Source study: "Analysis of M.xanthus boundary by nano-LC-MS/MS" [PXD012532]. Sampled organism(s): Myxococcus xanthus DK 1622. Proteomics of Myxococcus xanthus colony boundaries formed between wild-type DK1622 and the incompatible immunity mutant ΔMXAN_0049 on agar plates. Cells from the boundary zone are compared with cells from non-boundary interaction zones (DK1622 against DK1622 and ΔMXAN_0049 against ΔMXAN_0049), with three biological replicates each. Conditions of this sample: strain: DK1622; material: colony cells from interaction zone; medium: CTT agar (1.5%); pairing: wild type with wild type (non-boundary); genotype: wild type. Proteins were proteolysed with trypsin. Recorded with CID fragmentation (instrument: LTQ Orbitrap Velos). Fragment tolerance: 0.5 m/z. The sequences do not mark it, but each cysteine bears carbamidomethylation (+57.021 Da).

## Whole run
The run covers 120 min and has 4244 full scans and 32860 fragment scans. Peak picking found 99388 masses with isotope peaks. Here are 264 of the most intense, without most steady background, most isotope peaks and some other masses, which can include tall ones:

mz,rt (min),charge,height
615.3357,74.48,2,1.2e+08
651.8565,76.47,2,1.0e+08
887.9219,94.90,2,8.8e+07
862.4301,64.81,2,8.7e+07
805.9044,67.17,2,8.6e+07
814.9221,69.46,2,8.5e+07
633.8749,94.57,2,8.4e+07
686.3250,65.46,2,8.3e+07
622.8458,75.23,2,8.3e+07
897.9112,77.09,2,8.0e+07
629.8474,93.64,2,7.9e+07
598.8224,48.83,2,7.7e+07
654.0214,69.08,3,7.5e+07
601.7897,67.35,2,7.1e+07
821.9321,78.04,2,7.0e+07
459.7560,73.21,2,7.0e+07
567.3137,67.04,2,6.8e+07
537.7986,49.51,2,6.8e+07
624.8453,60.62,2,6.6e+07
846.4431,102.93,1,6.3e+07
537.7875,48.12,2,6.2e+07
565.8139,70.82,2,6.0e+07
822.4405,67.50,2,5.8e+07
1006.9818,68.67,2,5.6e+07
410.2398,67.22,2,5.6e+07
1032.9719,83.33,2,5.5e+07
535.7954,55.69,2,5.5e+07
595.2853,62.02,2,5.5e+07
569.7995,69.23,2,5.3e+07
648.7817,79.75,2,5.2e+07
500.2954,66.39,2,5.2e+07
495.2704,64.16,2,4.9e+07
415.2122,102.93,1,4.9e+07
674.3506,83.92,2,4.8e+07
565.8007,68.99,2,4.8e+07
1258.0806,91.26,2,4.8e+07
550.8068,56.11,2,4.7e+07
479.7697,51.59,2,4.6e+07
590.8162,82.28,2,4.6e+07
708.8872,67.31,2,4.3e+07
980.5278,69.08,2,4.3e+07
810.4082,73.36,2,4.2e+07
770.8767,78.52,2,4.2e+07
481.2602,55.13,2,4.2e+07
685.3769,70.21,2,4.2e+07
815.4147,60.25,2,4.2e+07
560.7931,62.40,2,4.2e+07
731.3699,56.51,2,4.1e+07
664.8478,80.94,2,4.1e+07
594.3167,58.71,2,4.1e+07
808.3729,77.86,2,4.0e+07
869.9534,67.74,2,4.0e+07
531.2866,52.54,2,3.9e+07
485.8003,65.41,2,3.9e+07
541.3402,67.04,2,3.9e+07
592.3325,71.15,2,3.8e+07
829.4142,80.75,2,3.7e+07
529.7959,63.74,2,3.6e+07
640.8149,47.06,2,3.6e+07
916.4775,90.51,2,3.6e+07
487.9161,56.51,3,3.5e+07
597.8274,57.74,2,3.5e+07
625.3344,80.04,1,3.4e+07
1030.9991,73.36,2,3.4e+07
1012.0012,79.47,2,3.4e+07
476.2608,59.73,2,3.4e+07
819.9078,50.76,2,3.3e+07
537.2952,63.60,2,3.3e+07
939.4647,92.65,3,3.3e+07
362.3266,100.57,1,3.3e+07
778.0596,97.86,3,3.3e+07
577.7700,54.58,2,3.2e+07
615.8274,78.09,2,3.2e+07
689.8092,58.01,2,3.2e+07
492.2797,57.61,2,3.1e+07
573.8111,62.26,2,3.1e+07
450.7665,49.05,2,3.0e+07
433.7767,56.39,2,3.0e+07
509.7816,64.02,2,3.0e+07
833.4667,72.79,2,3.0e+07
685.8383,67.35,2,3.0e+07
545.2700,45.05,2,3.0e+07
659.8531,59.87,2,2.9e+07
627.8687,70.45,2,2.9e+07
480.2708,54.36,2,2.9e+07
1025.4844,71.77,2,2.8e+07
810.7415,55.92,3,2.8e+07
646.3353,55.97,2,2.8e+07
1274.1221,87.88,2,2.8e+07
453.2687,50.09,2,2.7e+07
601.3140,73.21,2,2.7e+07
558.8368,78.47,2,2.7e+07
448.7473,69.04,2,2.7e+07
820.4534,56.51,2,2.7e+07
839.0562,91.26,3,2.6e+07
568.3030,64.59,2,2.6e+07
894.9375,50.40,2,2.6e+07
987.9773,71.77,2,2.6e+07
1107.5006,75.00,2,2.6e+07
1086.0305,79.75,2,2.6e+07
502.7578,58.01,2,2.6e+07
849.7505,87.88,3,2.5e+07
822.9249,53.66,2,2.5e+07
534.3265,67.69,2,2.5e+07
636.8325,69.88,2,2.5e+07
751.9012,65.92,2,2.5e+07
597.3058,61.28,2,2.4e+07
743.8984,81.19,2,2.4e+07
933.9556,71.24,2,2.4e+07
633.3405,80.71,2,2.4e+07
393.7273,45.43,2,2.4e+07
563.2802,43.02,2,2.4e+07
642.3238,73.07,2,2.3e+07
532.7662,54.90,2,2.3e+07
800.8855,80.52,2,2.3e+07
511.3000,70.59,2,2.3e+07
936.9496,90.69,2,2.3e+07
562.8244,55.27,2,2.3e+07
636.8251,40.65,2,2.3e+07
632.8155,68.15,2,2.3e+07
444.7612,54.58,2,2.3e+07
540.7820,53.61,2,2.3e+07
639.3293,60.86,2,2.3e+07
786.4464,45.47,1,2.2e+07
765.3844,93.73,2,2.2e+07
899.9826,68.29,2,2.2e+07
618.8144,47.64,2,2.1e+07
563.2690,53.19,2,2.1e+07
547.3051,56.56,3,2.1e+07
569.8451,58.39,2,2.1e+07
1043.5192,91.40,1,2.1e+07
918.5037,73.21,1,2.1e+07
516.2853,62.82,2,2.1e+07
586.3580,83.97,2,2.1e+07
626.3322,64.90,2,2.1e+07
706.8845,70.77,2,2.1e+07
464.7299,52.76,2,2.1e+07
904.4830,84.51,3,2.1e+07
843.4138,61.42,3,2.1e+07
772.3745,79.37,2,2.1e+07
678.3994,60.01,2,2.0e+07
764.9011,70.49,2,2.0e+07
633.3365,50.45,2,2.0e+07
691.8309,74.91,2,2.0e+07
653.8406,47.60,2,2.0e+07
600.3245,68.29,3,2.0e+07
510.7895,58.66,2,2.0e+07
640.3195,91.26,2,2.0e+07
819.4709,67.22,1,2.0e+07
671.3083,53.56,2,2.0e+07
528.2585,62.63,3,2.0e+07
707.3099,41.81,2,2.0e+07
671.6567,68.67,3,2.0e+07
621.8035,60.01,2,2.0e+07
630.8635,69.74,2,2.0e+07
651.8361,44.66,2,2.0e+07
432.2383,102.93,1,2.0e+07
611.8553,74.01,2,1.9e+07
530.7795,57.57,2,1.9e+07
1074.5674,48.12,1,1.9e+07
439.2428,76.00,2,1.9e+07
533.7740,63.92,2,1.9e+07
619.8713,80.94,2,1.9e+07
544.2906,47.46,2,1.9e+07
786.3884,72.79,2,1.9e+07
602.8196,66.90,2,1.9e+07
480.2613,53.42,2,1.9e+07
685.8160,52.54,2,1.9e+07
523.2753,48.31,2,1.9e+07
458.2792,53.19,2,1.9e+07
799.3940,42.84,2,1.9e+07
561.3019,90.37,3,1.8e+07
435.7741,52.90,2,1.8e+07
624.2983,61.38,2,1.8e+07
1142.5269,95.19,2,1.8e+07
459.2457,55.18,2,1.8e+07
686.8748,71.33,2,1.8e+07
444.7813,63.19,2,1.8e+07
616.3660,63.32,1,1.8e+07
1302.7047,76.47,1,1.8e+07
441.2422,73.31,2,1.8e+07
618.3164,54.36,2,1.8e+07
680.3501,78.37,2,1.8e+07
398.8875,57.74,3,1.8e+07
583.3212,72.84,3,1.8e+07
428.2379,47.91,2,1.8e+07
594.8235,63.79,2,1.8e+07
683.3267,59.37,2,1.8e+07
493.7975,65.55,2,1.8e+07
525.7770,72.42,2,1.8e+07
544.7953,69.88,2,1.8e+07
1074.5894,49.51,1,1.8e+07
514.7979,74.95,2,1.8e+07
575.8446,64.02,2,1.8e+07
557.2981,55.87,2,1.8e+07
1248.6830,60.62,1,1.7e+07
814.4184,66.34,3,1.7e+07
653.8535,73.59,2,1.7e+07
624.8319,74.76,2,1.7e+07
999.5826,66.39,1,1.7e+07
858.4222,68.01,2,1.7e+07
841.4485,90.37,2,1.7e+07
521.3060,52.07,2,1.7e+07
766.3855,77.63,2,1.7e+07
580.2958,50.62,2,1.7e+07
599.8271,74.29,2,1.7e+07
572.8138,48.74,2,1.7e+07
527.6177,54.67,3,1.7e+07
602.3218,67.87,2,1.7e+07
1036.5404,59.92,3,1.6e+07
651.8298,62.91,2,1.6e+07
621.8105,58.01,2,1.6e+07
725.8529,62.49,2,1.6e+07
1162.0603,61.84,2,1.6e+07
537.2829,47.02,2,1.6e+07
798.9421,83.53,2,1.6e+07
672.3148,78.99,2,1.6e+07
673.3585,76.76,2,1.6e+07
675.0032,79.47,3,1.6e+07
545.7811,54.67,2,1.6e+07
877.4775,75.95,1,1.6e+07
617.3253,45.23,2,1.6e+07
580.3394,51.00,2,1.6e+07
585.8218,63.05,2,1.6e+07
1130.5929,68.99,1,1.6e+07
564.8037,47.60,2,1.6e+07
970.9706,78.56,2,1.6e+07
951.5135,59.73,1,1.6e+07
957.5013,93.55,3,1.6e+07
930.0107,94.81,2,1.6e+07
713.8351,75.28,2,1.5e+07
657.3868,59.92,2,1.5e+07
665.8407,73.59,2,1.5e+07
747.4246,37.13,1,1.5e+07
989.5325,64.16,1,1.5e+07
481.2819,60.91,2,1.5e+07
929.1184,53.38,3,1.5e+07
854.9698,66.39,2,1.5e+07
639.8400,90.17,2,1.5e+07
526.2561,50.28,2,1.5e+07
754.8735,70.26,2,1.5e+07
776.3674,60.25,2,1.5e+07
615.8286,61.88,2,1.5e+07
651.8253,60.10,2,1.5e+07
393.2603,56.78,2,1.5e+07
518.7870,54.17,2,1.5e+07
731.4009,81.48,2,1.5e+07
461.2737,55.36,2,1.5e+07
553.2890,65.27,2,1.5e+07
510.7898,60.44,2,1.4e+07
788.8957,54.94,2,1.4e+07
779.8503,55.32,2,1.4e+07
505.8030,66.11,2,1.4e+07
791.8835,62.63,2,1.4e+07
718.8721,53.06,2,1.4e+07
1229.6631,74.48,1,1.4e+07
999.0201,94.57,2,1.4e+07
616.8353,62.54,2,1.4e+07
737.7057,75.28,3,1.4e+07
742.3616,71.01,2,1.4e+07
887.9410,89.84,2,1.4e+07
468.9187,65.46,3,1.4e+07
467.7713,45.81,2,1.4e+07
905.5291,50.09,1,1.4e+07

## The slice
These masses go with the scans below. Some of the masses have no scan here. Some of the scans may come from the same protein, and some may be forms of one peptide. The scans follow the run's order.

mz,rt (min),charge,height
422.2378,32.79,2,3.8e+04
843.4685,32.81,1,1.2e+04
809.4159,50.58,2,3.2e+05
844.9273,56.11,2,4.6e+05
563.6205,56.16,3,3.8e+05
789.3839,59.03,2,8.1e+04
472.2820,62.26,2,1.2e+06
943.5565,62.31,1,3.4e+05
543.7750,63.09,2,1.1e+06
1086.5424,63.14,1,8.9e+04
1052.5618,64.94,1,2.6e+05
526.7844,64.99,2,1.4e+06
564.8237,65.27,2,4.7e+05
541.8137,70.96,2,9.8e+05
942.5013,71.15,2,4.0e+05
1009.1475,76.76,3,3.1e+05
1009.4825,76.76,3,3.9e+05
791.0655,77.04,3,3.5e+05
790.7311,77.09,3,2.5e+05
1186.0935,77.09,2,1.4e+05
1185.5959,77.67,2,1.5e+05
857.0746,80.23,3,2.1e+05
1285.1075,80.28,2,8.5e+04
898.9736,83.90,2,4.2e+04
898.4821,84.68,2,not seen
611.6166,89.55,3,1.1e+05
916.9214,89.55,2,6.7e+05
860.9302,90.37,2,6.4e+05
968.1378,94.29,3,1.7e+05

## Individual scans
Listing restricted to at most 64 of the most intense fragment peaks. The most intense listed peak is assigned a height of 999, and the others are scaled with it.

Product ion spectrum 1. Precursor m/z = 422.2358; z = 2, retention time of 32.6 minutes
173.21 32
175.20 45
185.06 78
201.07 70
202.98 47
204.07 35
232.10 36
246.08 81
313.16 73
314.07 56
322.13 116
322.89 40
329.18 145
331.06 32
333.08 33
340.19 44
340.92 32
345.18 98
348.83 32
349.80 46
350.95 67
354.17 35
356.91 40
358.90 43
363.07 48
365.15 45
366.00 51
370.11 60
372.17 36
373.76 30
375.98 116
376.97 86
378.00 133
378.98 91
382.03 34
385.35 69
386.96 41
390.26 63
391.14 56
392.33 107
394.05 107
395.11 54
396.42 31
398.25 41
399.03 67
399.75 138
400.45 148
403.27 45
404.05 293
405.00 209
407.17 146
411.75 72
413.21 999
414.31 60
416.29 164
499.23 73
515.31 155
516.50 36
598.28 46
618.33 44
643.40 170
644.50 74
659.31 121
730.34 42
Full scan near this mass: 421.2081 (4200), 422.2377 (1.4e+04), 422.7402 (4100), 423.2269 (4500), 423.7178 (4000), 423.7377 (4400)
Sequence: AEQVAVAR (very strong, 98%)
From: Aminotransferase, class I (MXAN_0531, Q1DEX3)
Labelled peaks: y1 (175.20), y2 (246.08), y3 (345.18), y4 (416.29), y5 (515.31), y6 (643.40), y6²⁺ (322.13), b2 (201.07), b3 (329.18), b5 (499.23), b6 (598.28), precursor-H2O²⁺ (413.21), y5 iso1 (516.50), y6 iso1 (644.50)

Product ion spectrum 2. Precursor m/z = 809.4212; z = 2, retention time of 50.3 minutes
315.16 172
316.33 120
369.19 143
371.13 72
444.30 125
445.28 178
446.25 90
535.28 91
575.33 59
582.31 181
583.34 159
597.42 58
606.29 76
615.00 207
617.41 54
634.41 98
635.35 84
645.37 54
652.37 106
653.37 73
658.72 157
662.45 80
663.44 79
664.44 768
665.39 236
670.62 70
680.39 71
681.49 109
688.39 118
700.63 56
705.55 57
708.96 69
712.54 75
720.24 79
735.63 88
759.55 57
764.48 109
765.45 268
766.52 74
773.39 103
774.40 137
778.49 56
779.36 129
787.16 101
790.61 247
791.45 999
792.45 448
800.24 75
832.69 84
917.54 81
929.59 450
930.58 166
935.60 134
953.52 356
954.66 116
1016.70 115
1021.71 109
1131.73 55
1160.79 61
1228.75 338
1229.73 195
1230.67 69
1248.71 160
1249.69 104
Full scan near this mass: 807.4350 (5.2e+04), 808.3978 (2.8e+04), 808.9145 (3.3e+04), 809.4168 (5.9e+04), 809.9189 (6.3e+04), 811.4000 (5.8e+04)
Sequence: LSTSPDSPPAPPTPPR picked at isotope +1 (very strong, 99%)
From: Mechanosensitive ion channel family protein (MXAN_5687, Q1D0J8)
Labelled peaks: y3 (369.19), y6 (664.44), y9 (929.59), y10 (1016.70), y11 (1131.73), y12 (1228.75), y12²⁺ (615.00), y14²⁺ (708.96), b7 (688.39), b10 (953.52), b13 (1248.71), b4-H2O (371.13), b10-H2O (935.60), y6 iso1 (665.39), y9 iso1 (930.58), b10 iso1 (954.66), y12 iso1 (1229.73), b13 iso1 (1249.69)

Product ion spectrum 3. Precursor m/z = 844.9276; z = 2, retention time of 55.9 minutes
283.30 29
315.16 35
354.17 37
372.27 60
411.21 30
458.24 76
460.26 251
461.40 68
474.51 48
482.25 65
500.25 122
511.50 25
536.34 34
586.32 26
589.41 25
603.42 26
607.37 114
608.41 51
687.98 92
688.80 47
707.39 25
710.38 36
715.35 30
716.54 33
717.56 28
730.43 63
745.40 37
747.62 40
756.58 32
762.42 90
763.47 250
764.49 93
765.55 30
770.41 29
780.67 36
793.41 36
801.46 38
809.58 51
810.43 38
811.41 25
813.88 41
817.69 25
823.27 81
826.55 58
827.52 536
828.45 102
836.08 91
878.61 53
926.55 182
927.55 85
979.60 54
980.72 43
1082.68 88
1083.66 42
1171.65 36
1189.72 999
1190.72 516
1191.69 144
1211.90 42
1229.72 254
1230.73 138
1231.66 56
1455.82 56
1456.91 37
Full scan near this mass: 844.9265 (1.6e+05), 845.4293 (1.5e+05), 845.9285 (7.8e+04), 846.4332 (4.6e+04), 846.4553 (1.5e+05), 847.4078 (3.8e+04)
Sequence: AGADGKPITDGVFPESK (very strong, 99%)
From: DGPF domain protein (MXAN_5411, Q1D1B5)
Labelled peaks: y4 (460.26), y5 (607.37), y7 (763.47), y8 (878.61), y9 (979.60), y11 (1189.72), y13²⁺ (687.98), y16²⁺ (809.58), b4 (315.16), b5 (372.27), b6 (500.25), b8 (710.38), b10 (926.55), b12 (1082.68), b13 (1229.72), b15 (1455.82), y5-H2O (589.41), y11-H2O (1171.65), b5-H2O (354.17), b6-H2O (482.25), b9-H2O (793.41), precursor-H2O²⁺ (836.08), y4 iso1 (461.40), y5 iso1 (608.41), y7 iso1 (764.49), b10 iso1 (927.55), b12 iso1 (1083.66), y11 iso1 (1190.72), b13 iso1 (1230.73), b15 iso1 (1456.91)

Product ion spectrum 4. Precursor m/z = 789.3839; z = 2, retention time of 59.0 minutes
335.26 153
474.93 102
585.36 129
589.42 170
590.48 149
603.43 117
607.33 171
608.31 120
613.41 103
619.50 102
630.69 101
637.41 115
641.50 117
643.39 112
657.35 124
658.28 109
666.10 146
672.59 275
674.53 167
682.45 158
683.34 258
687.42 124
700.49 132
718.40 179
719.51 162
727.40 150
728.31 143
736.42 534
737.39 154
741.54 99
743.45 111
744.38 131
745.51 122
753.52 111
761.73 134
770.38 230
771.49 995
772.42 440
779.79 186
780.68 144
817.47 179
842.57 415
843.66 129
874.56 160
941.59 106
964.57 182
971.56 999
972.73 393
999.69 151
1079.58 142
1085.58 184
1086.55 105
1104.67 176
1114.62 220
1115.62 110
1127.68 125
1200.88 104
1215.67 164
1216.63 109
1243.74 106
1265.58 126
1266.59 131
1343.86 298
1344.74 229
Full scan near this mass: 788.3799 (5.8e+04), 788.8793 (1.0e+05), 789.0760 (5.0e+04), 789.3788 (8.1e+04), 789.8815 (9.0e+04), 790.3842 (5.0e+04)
Sequence: TYLDNPGPTNAVMGK (very strong, 99%)
From: Thiamine pyrimidine synthase (MXAN_2831, Q1D8I1)
Labelled peaks: y3 (335.26), y6 (619.50), y8 (817.47), y9 (874.56), y10 (971.56), y11 (1085.58), y13²⁺ (657.35), b5 (607.33), b12 (1243.74), b6-NH3 (687.42), b7-H2O (743.45), b7-NH3 (744.38), a12 (1215.67), y10 iso1 (972.73), y11 iso1 (1086.55)

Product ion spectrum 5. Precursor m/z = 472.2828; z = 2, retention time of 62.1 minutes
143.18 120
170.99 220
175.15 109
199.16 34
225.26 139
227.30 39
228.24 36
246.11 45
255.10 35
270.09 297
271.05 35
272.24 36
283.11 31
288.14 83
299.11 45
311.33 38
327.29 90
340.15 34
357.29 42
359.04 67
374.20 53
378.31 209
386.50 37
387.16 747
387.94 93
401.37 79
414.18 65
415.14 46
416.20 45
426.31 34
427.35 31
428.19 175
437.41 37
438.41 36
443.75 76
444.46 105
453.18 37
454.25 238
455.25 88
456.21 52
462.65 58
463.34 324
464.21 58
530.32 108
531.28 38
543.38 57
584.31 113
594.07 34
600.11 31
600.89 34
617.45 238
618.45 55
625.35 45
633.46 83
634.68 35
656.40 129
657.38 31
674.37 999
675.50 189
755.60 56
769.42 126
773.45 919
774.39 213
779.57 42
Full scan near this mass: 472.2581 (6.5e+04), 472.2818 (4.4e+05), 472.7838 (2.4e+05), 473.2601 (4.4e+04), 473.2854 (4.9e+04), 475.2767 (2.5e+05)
Sequence: GIVGSEILR (very strong, 99%)
From: Aminotransferase, class I (MXAN_0531, Q1DEX3)
Labelled peaks: y1 (175.15), y2 (288.14), y3 (401.37), y4 (530.32), y5 (617.45), y6 (674.37), y7 (773.45), y7²⁺ (387.16), y8²⁺ (443.75), b2 (170.99), b3 (270.09), b4 (327.29), b5 (414.18), b6 (543.38), b7 (656.40), b8 (769.42), a2 (143.18), precursor-H2O²⁺ (463.34), y4 iso1 (531.28), y5 iso1 (618.45), y6 iso1 (675.50), y7 iso1 (774.39)

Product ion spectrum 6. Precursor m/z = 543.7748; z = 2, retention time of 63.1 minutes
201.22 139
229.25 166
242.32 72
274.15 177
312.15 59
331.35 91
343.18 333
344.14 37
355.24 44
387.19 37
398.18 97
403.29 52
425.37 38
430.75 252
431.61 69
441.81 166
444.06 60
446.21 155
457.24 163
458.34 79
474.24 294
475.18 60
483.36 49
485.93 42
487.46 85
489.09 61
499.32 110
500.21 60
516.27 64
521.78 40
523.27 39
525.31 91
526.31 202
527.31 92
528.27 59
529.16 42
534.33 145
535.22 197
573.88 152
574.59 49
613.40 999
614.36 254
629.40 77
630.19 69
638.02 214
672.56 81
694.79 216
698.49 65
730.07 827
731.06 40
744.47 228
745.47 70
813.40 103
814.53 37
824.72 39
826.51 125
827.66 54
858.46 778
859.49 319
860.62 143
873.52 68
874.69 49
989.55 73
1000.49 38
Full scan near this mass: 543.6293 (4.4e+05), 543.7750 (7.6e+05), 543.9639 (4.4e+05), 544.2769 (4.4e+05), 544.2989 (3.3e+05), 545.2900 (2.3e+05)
Sequence: PMNMPIEVR (very strong, 99%)
From: DGPF domain protein (MXAN_5411, Q1D1B5)
Labelled peaks: y2 (274.15), y3 (403.29), y4 (516.27), y5 (613.40), y6 (744.47), y7 (858.46), y8 (989.55), b2 (229.25), b3 (343.18), b4 (474.24), b7 (813.40), y4-NH3 (499.32), b4-NH3 (457.24), a2 (201.22), a4 (446.21), b4 iso1 (475.18), y5 iso1 (614.36), y6 iso1 (745.47), b7 iso1 (814.53), y7 iso1 (859.49)

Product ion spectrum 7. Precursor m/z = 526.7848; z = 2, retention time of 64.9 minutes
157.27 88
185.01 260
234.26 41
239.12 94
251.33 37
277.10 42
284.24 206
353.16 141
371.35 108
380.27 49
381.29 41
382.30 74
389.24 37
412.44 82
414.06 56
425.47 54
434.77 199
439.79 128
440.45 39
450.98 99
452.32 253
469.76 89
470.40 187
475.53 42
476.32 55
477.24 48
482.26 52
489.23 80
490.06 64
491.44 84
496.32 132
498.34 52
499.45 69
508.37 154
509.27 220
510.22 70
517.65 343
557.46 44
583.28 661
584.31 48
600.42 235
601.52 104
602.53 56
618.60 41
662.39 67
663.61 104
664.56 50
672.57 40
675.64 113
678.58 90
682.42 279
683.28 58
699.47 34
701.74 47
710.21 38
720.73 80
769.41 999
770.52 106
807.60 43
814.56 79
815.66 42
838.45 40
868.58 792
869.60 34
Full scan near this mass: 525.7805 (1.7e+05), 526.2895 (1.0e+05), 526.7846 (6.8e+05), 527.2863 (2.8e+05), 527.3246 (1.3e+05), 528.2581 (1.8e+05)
Sequence: ALVSVSDFSK (very strong, 99%)
From: Mechanosensitive ion channel family protein (MXAN_5687, Q1D0J8)
Labelled peaks: y2 (234.26), y3 (381.29), y4 (496.32), y5 (583.28), y6 (682.42), y7 (769.41), y8 (868.58), y8²⁺ (434.77), y9²⁺ (491.44), b3 (284.24), b4 (371.35), b5 (470.40), b6 (557.46), b7 (672.57), b5-H2O (452.32), a2 (157.27), precursor-H2O²⁺ (517.65), y5 iso1 (584.31), y6 iso1 (683.28), y7 iso1 (770.52), y8 iso1 (869.60)

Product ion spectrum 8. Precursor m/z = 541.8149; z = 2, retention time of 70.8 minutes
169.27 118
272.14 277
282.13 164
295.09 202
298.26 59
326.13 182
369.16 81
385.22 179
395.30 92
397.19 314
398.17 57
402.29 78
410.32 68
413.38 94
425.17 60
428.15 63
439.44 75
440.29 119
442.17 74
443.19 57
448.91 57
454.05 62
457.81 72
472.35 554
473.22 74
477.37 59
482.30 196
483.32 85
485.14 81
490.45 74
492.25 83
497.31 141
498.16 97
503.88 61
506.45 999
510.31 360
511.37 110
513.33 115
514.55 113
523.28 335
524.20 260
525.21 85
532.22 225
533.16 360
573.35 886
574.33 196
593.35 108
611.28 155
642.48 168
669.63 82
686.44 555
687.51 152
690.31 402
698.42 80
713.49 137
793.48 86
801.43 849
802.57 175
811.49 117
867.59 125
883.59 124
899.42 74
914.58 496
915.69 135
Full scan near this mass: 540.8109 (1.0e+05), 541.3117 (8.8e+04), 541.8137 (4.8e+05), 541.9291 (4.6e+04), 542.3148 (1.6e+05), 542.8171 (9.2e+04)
Sequence: APLDLTSLPR (very strong, 99%)
From: Aminotransferase, class I (MXAN_0531, Q1DEX3)
Labelled peaks: y2 (272.14), y3 (385.22), y4 (472.35), y5 (573.35), y6 (686.44), y7 (801.43), y8 (914.58), y8²⁺ (457.81), y9²⁺ (506.45), b3 (282.13), b4 (397.19), b5 (510.31), b6 (611.28), b7 (698.42), b8 (811.49), y8-H2O²⁺ (448.91), b5-H2O (492.25), b6-H2O (593.35), b8-H2O (793.48), a4 (369.16), a5 (482.30), precursor-H2O²⁺ (533.16), b4 iso1 (398.17), y4 iso1 (473.22), b5 iso1 (511.37), y5 iso1 (574.33), y6 iso1 (687.51), y7 iso1 (802.57), y8 iso1 (915.69)

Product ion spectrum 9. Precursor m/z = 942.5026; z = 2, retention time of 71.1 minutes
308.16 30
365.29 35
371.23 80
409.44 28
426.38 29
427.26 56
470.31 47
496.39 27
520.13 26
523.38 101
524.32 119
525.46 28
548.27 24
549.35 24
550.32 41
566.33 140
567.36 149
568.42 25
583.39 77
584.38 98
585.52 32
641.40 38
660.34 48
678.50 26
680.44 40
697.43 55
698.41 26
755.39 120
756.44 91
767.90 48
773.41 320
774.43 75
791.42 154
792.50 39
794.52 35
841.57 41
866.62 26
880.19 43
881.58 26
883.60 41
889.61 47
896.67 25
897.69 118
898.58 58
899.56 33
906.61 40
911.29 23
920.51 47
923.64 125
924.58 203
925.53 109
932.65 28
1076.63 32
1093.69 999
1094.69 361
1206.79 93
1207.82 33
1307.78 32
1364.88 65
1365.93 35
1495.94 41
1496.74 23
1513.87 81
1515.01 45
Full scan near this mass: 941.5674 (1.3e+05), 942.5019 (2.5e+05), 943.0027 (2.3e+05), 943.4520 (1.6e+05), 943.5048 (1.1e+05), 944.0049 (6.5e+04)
Sequence: YDQLGTIPLQGNNVPVR (very strong, 99%)
From: Mechanosensitive ion channel family protein (MXAN_5687, Q1D0J8)
Labelled peaks: y3 (371.23), y4 (470.31), y5 (584.38), y7 (755.39), y8 (883.60), y10 (1093.69), y11 (1206.79), y12 (1307.78), y13 (1364.88), b4 (520.13), b6 (678.50), b7 (791.42), b14 (1513.87), y5-H2O (566.33), y5-NH3 (567.36), y6-H2O (680.44), y8-NH3 (866.62), y10-NH3 (1076.63), b6-H2O (660.34), b7-H2O (773.41), b14-H2O (1495.94), y5-NH3 iso1 (568.42), y5 iso1 (585.52), b7 iso1 (792.50), y10 iso1 (1094.69), y11 iso1 (1207.82), y13 iso1 (1365.93), b14 iso1 (1515.01)

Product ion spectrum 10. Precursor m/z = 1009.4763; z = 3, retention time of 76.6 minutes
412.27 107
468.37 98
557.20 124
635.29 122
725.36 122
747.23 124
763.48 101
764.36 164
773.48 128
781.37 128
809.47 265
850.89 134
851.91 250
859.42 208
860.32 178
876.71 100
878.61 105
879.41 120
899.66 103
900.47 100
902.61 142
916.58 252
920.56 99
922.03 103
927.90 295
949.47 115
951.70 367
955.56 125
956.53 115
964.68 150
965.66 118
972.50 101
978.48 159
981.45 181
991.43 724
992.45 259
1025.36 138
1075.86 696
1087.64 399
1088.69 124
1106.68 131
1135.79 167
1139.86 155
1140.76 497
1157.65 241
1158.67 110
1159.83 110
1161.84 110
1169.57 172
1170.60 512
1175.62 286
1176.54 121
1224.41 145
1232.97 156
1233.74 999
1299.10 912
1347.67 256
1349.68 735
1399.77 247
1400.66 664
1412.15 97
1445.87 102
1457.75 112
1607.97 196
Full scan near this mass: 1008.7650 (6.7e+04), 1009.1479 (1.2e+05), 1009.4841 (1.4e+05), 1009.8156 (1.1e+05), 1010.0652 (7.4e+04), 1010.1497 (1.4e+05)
Sequence: LNTTMDAETFAEGAETQ(+0.98)KPLIETEETR (strong, 90%)
From: Thiamine pyrimidine synthase (MXAN_2831, Q1D8I1)
Labelled peaks: y5 (635.29), y6 (764.36), y9 (1087.64), y12 (1445.87), y15²⁺ (851.91), y16²⁺ (916.58), y17²⁺ (951.70), y18²⁺ (1025.36), y20²⁺ (1140.76), y22²⁺ (1233.74), y23²⁺ (1299.10), y24²⁺ (1349.68), y8-H2O (972.50), b4-H2O (412.27), a9 (949.47), b7 or y6-NH3 (747.23), y7-H2O or b8-NH3 (859.42), b20²⁺ or y19²⁺ (1075.86), y9 iso1 (1088.69)

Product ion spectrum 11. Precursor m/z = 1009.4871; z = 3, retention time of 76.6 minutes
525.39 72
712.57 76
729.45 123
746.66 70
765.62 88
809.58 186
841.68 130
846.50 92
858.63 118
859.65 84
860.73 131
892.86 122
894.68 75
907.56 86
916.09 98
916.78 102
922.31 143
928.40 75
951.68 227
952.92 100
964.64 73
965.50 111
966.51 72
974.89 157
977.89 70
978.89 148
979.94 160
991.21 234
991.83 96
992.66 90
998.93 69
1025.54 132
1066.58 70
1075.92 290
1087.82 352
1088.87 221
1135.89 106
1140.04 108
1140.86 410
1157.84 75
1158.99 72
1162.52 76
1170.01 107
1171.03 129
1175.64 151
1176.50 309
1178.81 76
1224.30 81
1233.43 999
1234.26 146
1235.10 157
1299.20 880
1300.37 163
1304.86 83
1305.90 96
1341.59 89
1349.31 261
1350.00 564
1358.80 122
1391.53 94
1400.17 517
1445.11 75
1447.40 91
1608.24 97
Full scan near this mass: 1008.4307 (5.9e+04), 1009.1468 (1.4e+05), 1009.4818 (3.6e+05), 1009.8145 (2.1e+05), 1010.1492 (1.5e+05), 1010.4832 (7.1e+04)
Sequence: LNTTMDAETFAEGAETQKPLIETEETR picked at isotope +1 (weak, 45%); LNTTMDAETFAEGAETQ(+0.98)KPLIETEETR (very weak, 30%)
From: Thiamine pyrimidine synthase (MXAN_2831, Q1D8I1), if the peptide is right
Labelled peaks, taking the likeliest candidate: y9 (1087.82), y13³⁺ (525.39), y16²⁺ (916.09), y17²⁺ (951.68), y19²⁺ (1075.92), y20²⁺ (1140.04), y21²⁺ (1175.64), y22²⁺ (1233.43), y24²⁺ (1349.31), y22-H2O²⁺ (1224.30), b7-H2O (729.45), y9 iso1 (1088.87)

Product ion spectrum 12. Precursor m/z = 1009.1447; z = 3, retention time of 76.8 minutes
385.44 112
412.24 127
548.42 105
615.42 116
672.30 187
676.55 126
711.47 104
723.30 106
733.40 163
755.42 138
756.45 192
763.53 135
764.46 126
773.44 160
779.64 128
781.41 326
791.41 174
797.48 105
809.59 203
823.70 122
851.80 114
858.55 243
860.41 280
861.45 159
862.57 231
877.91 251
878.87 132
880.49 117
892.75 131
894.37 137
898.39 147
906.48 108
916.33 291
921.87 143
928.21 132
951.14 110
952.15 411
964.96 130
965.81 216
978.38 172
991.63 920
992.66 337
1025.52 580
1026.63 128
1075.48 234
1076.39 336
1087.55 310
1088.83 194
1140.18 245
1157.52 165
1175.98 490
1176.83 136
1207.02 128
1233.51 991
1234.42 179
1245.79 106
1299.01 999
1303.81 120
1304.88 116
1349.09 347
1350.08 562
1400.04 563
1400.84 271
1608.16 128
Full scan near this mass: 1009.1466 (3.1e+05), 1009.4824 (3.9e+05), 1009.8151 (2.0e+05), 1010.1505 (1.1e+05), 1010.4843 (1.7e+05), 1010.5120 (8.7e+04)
Compared with scan 10, the neutral mass is about 0.99 Da lighter. Recurring here: scan 10's y9, y15²⁺, y16²⁺, y22²⁺ and y23²⁺.
Sequence: LNTTMDAETFAEGAETQKPLIETEETR (very strong, 99%)
From: Thiamine pyrimidine synthase (MXAN_2831, Q1D8I1)
Labelled peaks: y9 (1087.55), y15²⁺ (851.80), y16²⁺ (916.33), y20²⁺ (1140.18), y21²⁺ (1175.98), y22²⁺ (1233.51), y23²⁺ (1299.01), y24²⁺ (1349.09), y25²⁺ (1400.04), b15²⁺ (791.41), b4-H2O (412.24), y7-NH3 or y23-H2O³⁺ (860.41), y19²⁺ or b20²⁺ (1075.48)

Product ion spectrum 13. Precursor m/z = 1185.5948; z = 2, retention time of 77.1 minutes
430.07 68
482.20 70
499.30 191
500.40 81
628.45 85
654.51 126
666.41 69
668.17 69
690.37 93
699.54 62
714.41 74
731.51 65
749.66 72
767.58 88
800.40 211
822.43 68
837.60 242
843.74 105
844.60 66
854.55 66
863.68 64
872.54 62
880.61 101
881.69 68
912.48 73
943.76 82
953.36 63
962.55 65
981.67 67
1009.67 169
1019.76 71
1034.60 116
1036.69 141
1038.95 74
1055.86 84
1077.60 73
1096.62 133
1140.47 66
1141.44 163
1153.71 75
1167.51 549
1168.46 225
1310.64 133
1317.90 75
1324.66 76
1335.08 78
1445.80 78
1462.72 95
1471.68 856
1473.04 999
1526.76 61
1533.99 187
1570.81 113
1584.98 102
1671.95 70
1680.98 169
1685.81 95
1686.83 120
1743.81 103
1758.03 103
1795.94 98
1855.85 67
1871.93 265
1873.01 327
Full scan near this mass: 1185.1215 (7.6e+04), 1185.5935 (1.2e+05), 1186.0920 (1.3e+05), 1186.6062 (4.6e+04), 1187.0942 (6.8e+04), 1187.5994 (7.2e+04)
Sequence: FLADKDFAQQCFVTAEPIAAK (very strong, 99%)
From: Thiamine pyrimidine synthase (MXAN_2831, Q1D8I1)
Labelled peaks: y5 (499.30), y6 (628.45), y7 (699.54), y8 (800.40), y12²⁺ (668.17), y13 (1462.72), y14 (1533.99), y14²⁺ (767.58), y15 (1680.98), y16 (1795.94), y17²⁺ (962.55), y19²⁺ (1055.86), b6 (690.37), b7 (837.60), b9 (1036.69), b11 (1324.66), b12 (1471.68), b13 (1570.81), b14 (1671.95), b16 (1871.93), y12-NH3 (1317.90), y13-NH3 (1445.80), a8 (880.61), y5 iso1 (500.40), b16 iso1 (1873.01)

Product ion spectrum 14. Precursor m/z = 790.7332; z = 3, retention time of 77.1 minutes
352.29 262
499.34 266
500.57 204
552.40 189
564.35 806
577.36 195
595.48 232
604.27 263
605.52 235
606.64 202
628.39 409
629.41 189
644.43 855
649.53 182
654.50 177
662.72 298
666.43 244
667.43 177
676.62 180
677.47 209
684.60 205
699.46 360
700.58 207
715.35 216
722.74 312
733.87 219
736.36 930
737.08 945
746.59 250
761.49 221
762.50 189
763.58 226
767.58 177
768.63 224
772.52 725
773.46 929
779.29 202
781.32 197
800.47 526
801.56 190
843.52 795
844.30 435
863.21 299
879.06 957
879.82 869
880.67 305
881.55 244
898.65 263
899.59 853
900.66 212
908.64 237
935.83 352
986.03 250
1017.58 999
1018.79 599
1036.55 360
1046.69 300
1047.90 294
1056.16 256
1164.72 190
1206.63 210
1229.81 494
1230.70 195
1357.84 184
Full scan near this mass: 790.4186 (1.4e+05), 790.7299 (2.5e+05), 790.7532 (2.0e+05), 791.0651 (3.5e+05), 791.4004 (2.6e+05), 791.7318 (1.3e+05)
Same neutral mass as scan 13, at another charge and at about the same time. The peaks in common include scan 13's b9, y5, y6, y7, y8 and y14²⁺.
Sequence: FLADKDFAQQCFVTAEPIAAK (very strong, 99%)
From: Thiamine pyrimidine synthase (MXAN_2831, Q1D8I1)
Labelled peaks: y5 (499.34), y6 (628.39), y7 (699.46), y8 (800.47), y9 (899.59), y11 (1206.63), y11²⁺ (604.27), y14²⁺ (767.58), y16²⁺ (898.65), b8 (908.64), b9 (1036.55), b10 (1164.72), b11²⁺ (662.72), b12²⁺ (736.36), y10 or y19-H2O²⁺ (1046.69), y6 iso1 (629.41), y7 iso1 (700.58), y8 iso1 (801.56), y9 iso1 (900.66)

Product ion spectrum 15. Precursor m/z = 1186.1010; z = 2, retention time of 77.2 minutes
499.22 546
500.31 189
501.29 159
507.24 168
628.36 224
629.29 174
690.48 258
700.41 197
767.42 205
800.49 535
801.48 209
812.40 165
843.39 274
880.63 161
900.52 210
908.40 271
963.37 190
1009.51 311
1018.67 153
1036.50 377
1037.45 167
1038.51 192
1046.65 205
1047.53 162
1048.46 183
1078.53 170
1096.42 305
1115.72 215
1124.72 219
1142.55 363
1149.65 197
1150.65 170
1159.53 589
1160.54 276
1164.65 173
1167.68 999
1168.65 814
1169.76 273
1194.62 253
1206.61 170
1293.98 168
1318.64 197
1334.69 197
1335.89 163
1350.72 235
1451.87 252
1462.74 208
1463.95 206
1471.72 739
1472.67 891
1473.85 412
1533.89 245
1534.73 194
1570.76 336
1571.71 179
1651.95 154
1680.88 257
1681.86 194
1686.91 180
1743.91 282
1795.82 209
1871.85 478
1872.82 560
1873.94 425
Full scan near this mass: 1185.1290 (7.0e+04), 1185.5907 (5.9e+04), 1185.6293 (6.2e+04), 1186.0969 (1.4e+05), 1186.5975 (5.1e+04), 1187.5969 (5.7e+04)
Sequence: FLADKDFAQQCFVTAEPIAAK picked at isotope +1 (very strong, 99%)
From: Thiamine pyrimidine synthase (MXAN_2831, Q1D8I1)
Labelled peaks: y5 (499.22), y6 (628.36), y8 (800.49), y10 (1046.65), y11 (1206.61), y12 (1334.69), y13 (1462.74), y14 (1533.89), y14²⁺ (767.42), y15 (1680.88), y16 (1795.82), b6 (690.48), b8 (908.40), b9 (1036.50), b10 (1164.65), b12 (1471.72), b13 (1570.76), b16 (1871.85), y5 iso1 (500.31), y8 iso1 (801.48), b9 iso1 (1037.45), y10 iso1 (1047.53), y14 iso1 (1534.73), b13 iso1 (1571.71), y15 iso1 (1681.86), b16 iso1 (1872.82)

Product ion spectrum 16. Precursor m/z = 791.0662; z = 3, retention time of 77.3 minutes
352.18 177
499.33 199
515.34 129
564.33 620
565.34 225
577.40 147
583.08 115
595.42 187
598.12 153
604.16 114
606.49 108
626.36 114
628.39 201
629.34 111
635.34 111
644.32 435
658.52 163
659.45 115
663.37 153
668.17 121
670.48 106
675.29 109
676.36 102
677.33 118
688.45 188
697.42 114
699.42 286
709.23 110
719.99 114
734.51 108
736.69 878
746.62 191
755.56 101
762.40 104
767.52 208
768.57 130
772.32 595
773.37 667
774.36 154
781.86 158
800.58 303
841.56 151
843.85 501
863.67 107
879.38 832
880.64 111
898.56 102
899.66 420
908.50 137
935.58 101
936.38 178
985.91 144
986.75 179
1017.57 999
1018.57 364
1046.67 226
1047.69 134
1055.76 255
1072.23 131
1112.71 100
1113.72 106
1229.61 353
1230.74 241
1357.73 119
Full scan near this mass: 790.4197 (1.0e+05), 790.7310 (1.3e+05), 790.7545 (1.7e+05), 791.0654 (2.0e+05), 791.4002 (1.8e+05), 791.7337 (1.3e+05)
Sequence: FLADKDFAQQCFVTAEPIAAK picked at isotope +1 (strong, 85%)
From: Thiamine pyrimidine synthase (MXAN_2831, Q1D8I1)
Labelled peaks: y5 (499.33), y6 (628.39), y7 (699.42), y8 (800.58), y9 (899.66), y10 (1046.67), y11²⁺ (604.16), y12²⁺ (668.17), y14²⁺ (767.52), y16²⁺ (898.56), y19²⁺ (1055.76), b8 (908.50), b10²⁺ (583.08), b12²⁺ (736.69), b16²⁺ (936.38), b20²⁺ (1112.71), y10 iso1 (1047.69)

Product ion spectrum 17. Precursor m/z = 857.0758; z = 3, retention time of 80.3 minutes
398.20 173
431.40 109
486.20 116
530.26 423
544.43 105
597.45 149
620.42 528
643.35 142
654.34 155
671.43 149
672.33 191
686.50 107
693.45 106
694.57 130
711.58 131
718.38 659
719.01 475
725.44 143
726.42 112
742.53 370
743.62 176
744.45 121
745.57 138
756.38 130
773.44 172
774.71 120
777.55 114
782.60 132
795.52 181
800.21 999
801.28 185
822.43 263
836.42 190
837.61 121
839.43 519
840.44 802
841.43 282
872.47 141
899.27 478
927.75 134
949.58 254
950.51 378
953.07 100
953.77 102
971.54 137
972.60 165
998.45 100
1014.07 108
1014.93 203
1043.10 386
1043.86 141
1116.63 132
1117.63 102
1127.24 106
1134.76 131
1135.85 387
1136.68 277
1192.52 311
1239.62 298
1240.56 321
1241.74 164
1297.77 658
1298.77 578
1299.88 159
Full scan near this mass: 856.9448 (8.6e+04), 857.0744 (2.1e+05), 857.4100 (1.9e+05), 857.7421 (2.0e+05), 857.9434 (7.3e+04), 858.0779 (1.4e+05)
Sequence: SVLDAGETVVYPVPSWNNNHYAH (very strong, 99%)
From: Aminotransferase, class I (MXAN_0531, Q1DEX3)
Labelled peaks: y10 (1239.62), y10²⁺ (620.42), y12²⁺ (718.38), y13²⁺ (800.21), y15²⁺ (899.27), y16²⁺ (949.58), y17²⁺ (1014.07), y20²⁺ (1135.85), y21²⁺ (1192.52), b5 (486.20), b7 (672.33), b8 (773.44), b9 (872.47), b10 (971.54), b11 (1134.76), b7-H2O (654.34)

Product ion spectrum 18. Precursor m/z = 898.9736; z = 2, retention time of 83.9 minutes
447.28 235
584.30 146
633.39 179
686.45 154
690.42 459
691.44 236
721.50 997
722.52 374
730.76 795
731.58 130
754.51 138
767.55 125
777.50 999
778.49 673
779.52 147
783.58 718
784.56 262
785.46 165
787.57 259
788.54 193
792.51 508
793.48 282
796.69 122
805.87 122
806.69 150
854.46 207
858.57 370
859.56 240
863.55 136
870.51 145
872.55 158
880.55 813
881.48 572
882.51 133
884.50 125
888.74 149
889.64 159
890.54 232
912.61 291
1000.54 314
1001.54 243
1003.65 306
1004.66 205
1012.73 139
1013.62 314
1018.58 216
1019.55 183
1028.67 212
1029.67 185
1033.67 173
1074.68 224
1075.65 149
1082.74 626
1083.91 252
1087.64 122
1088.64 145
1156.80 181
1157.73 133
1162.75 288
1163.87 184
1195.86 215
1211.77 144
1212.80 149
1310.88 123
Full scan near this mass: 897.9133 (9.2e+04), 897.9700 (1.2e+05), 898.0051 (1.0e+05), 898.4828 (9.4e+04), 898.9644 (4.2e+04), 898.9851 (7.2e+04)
Sequence: GFMPTVEQLAPHLGAAR picked at isotope +2 (weak, 45%)
From: Aminotransferase, class I (MXAN_0531, Q1DEX3), if the peptide is right
Labelled peaks: y7 (721.50), y8 (792.51), y10 (1033.67), y11 (1162.75), y14²⁺ (730.76), b6 (633.39), b8 (890.54), b9 (1003.65), b10 (1074.68), b8-H2O (872.55), y7 iso1 (722.52), y8 iso1 (793.48), b9 iso1 (1004.66), b10 iso1 (1075.65), y11 iso1 (1163.87)

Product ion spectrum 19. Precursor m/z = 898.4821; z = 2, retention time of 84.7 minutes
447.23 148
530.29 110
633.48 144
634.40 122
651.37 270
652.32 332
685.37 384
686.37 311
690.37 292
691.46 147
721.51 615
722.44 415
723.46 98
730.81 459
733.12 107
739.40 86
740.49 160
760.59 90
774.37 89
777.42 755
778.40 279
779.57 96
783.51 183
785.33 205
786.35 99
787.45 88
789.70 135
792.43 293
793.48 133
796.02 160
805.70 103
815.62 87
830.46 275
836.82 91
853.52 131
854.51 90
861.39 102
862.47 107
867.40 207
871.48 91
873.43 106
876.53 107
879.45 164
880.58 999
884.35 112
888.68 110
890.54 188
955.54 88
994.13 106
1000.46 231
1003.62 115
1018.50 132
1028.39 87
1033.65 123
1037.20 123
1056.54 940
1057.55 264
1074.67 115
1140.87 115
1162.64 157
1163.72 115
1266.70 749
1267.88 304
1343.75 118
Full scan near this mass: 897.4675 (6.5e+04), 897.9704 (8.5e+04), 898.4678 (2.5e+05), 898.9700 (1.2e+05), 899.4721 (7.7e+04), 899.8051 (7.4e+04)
Sequence: GFMPTVEQLAPHLGAAR picked at isotope +1 (strong, 90%)
From: Aminotransferase, class I (MXAN_0531, Q1DEX3)
Labelled peaks: y7 (721.51), y8 (792.43), y10 (1033.65), y11 (1162.64), y14²⁺ (730.81), y15²⁺ (796.02), b6 (633.48), b8 (890.54), b9 (1003.62), b10 (1074.67), b8-NH3 (873.43), b10-H2O (1056.54), y8 iso1 (793.48), y11 iso1 (1163.72)

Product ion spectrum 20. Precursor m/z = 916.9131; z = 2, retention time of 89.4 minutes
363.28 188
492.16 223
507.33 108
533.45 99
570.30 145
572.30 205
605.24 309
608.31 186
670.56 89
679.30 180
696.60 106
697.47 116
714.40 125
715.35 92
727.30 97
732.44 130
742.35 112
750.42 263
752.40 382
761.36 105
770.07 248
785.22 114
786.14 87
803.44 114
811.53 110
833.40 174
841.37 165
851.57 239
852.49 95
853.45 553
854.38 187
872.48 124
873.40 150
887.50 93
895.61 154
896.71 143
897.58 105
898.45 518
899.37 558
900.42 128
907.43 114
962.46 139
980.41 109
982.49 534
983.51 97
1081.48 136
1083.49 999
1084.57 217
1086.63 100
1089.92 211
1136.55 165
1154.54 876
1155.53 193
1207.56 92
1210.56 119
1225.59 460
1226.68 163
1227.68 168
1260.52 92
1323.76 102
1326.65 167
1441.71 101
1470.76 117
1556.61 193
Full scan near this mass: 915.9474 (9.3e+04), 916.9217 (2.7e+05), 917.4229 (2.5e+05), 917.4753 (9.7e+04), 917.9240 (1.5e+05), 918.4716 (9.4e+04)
Sequence: YLDDTAATETFLEGMR (strong, 90%)
From: Aminotransferase, class I (MXAN_0531, Q1DEX3)
Labelled peaks: y3 (363.28), y4 (492.16), y5 (605.24), y6 (752.40), y7 (853.45), y8 (982.49), y9 (1083.49), y10 (1154.54), y11 (1225.59), y12 (1326.65), y13 (1441.71), y14 (1556.61), b4 (507.33), b5 (608.31), b6 (679.30), b7 (750.42), b9 (980.41), b10 (1081.48), b13 (1470.76), y10-H2O (1136.55), y11-H2O (1207.56), b8-H2O (833.40), b9-H2O (962.46), b11-H2O (1210.56), y7 iso1 (854.38), y8 iso1 (983.51), y9 iso1 (1084.57), y10 iso1 (1155.53), y11 iso1 (1226.68)

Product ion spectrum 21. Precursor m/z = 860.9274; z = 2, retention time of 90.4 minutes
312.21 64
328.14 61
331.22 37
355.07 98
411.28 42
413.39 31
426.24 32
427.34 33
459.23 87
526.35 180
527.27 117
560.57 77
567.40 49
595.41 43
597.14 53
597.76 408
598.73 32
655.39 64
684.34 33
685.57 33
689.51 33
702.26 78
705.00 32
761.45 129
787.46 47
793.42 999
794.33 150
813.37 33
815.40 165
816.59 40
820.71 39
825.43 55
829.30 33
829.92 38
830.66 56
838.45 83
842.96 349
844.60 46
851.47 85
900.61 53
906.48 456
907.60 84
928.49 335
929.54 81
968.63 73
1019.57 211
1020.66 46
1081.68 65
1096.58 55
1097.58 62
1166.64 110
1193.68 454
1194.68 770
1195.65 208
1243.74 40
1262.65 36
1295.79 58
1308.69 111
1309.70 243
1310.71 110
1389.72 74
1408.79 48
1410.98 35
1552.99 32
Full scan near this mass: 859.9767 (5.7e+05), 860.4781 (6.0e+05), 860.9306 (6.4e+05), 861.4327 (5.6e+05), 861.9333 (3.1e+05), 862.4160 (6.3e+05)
Sequence: APAADEFLLPEFTGSR (very strong, 99%)
From: Thiamine pyrimidine synthase (MXAN_2831, Q1D8I1)
Labelled peaks: y5 (567.40), y7 (793.42), y8 (906.48), y9 (1019.57), y10 (1166.64), y11 (1295.79), y15²⁺ (825.43), b5 (426.24), b7 (702.26), b8 (815.40), b9 (928.49), b7-H2O (684.34), a8 (787.46), y7 iso1 (794.33), b8 iso1 (816.59), y8 iso1 (907.60), b9 iso1 (929.54), y9 iso1 (1020.66)

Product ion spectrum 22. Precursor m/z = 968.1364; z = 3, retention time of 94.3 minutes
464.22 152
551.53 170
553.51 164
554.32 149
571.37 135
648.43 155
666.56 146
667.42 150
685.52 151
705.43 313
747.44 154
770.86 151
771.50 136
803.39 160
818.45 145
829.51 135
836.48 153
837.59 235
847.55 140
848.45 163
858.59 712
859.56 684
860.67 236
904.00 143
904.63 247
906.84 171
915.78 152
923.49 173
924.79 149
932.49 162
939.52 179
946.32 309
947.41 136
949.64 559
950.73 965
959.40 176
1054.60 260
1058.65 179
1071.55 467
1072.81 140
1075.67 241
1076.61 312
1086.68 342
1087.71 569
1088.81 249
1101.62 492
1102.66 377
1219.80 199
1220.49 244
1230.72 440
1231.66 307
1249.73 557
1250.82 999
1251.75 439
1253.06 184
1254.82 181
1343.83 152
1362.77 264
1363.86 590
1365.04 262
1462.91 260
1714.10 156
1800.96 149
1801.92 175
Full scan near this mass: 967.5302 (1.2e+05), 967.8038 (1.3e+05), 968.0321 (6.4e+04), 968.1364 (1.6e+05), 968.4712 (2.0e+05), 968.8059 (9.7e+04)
Sequence: LLCLCSPLNPTGTMIEPDALGAICER picked at isotope +1 (strong, 90%)
From: Aminotransferase, class I (MXAN_0531, Q1DEX3)
Labelled peaks: y3 (464.22), y5 (648.43), y6 (705.43), y7 (818.45), y10 (1101.62), y10²⁺ (551.53), y11 (1230.72), y12 (1343.83), b6 (747.44), b9 (1071.55), b15²⁺ (836.48), b16 (1800.96), b17²⁺ (949.64), b23²⁺ (1219.80), b8-H2O (939.52), b9-NH3 (1054.60), y10 iso1 (1102.66), y11 iso1 (1231.66), b16 iso1 (1801.92)

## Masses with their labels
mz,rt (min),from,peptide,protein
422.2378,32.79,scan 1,AEQVAVAR,"Aminotransferase, class I (Q1DEX3)"
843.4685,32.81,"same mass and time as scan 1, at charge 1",AEQVAVAR,"Aminotransferase, class I (Q1DEX3)"
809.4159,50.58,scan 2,LSTSPDSPPAPPTPPR picked at isotope +1,Mechanosensitive ion channel family protein (Q1D0J8)
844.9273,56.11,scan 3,AGADGKPITDGVFPESK,DGPF domain protein (Q1D1B5)
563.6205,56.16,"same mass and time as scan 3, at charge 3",AGADGKPITDGVFPESK,DGPF domain protein (Q1D1B5)
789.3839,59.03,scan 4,TYLDNPGPTNAVMGK,Thiamine pyrimidine synthase (Q1D8I1)
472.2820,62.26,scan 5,GIVGSEILR,"Aminotransferase, class I (Q1DEX3)"
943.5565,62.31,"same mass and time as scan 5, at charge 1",GIVGSEILR,"Aminotransferase, class I (Q1DEX3)"
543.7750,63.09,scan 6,PMNMPIEVR,DGPF domain protein (Q1D1B5)
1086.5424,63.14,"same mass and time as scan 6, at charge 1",PMNMPIEVR,DGPF domain protein (Q1D1B5)
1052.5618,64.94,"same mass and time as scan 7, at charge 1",ALVSVSDFSK,Mechanosensitive ion channel family protein (Q1D0J8)
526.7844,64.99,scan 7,ALVSVSDFSK,Mechanosensitive ion channel family protein (Q1D0J8)
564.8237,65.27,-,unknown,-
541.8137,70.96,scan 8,APLDLTSLPR,"Aminotransferase, class I (Q1DEX3)"
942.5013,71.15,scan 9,YDQLGTIPLQGNNVPVR,Mechanosensitive ion channel family protein (Q1D0J8)
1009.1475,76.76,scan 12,LNTTMDAETFAEGAETQKPLIETEETR,Thiamine pyrimidine synthase (Q1D8I1)
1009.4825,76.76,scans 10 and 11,LNTTMDAETFAEGAETQ(+0.98)KPLIETEETR,Thiamine pyrimidine synthase (Q1D8I1)
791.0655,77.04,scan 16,FLADKDFAQQCFVTAEPIAAK picked at isotope +1,Thiamine pyrimidine synthase (Q1D8I1)
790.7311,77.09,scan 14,FLADKDFAQQCFVTAEPIAAK,Thiamine pyrimidine synthase (Q1D8I1)
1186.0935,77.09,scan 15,FLADKDFAQQCFVTAEPIAAK picked at isotope +1,Thiamine pyrimidine synthase (Q1D8I1)
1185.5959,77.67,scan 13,FLADKDFAQQCFVTAEPIAAK,Thiamine pyrimidine synthase (Q1D8I1)
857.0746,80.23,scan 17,SVLDAGETVVYPVPSWNNNHYAH,"Aminotransferase, class I (Q1DEX3)"
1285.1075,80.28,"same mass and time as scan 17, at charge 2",SVLDAGETVVYPVPSWNNNHYAH,"Aminotransferase, class I (Q1DEX3)"
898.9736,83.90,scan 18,GFMPTVEQLAPHLGAAR picked at isotope +2 (only a guess),"Aminotransferase, class I (Q1DEX3), if the peptide is right"
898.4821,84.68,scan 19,GFMPTVEQLAPHLGAAR picked at isotope +1,"Aminotransferase, class I (Q1DEX3)"
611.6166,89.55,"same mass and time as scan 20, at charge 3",YLDDTAATETFLEGMR,"Aminotransferase, class I (Q1DEX3)"
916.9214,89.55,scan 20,YLDDTAATETFLEGMR,"Aminotransferase, class I (Q1DEX3)"
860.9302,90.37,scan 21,APAADEFLLPEFTGSR,Thiamine pyrimidine synthase (Q1D8I1)
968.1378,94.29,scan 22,LLCLCSPLNPTGTMIEPDALGAICER picked at isotope +1,"Aminotransferase, class I (Q1DEX3)"

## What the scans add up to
- Scans 1, 5, 8, 17, 19, 20 and 22: 7 peptides of Aminotransferase, class I (MXAN_0531, Q1DEX3). These scans cover residues 2-11, 25-33, 128-150, 166-208 and 300-323 of its 434 residues. Scan 18 may belong here too.
- Scans 2, 7 and 9: 3 peptides of Mechanosensitive ion channel family protein (MXAN_5687, Q1D0J8). These scans cover residues 115-131, 484-493 and 536-551 of its 552 residues.
- Scans 3 and 6: 2 peptides of DGPF domain protein (MXAN_5411, Q1D1B5). These scans cover residues 56-72 and 106-114 of its 125 residues.
- Scans 4, 10, 12, 13, 14, 15, 16 and 21: 4 peptides of Thiamine pyrimidine synthase (MXAN_2831, Q1D8I1). These scans cover residues 189-209, 259-300 and 328-343 of its 344 residues. Scan 11 may belong here too.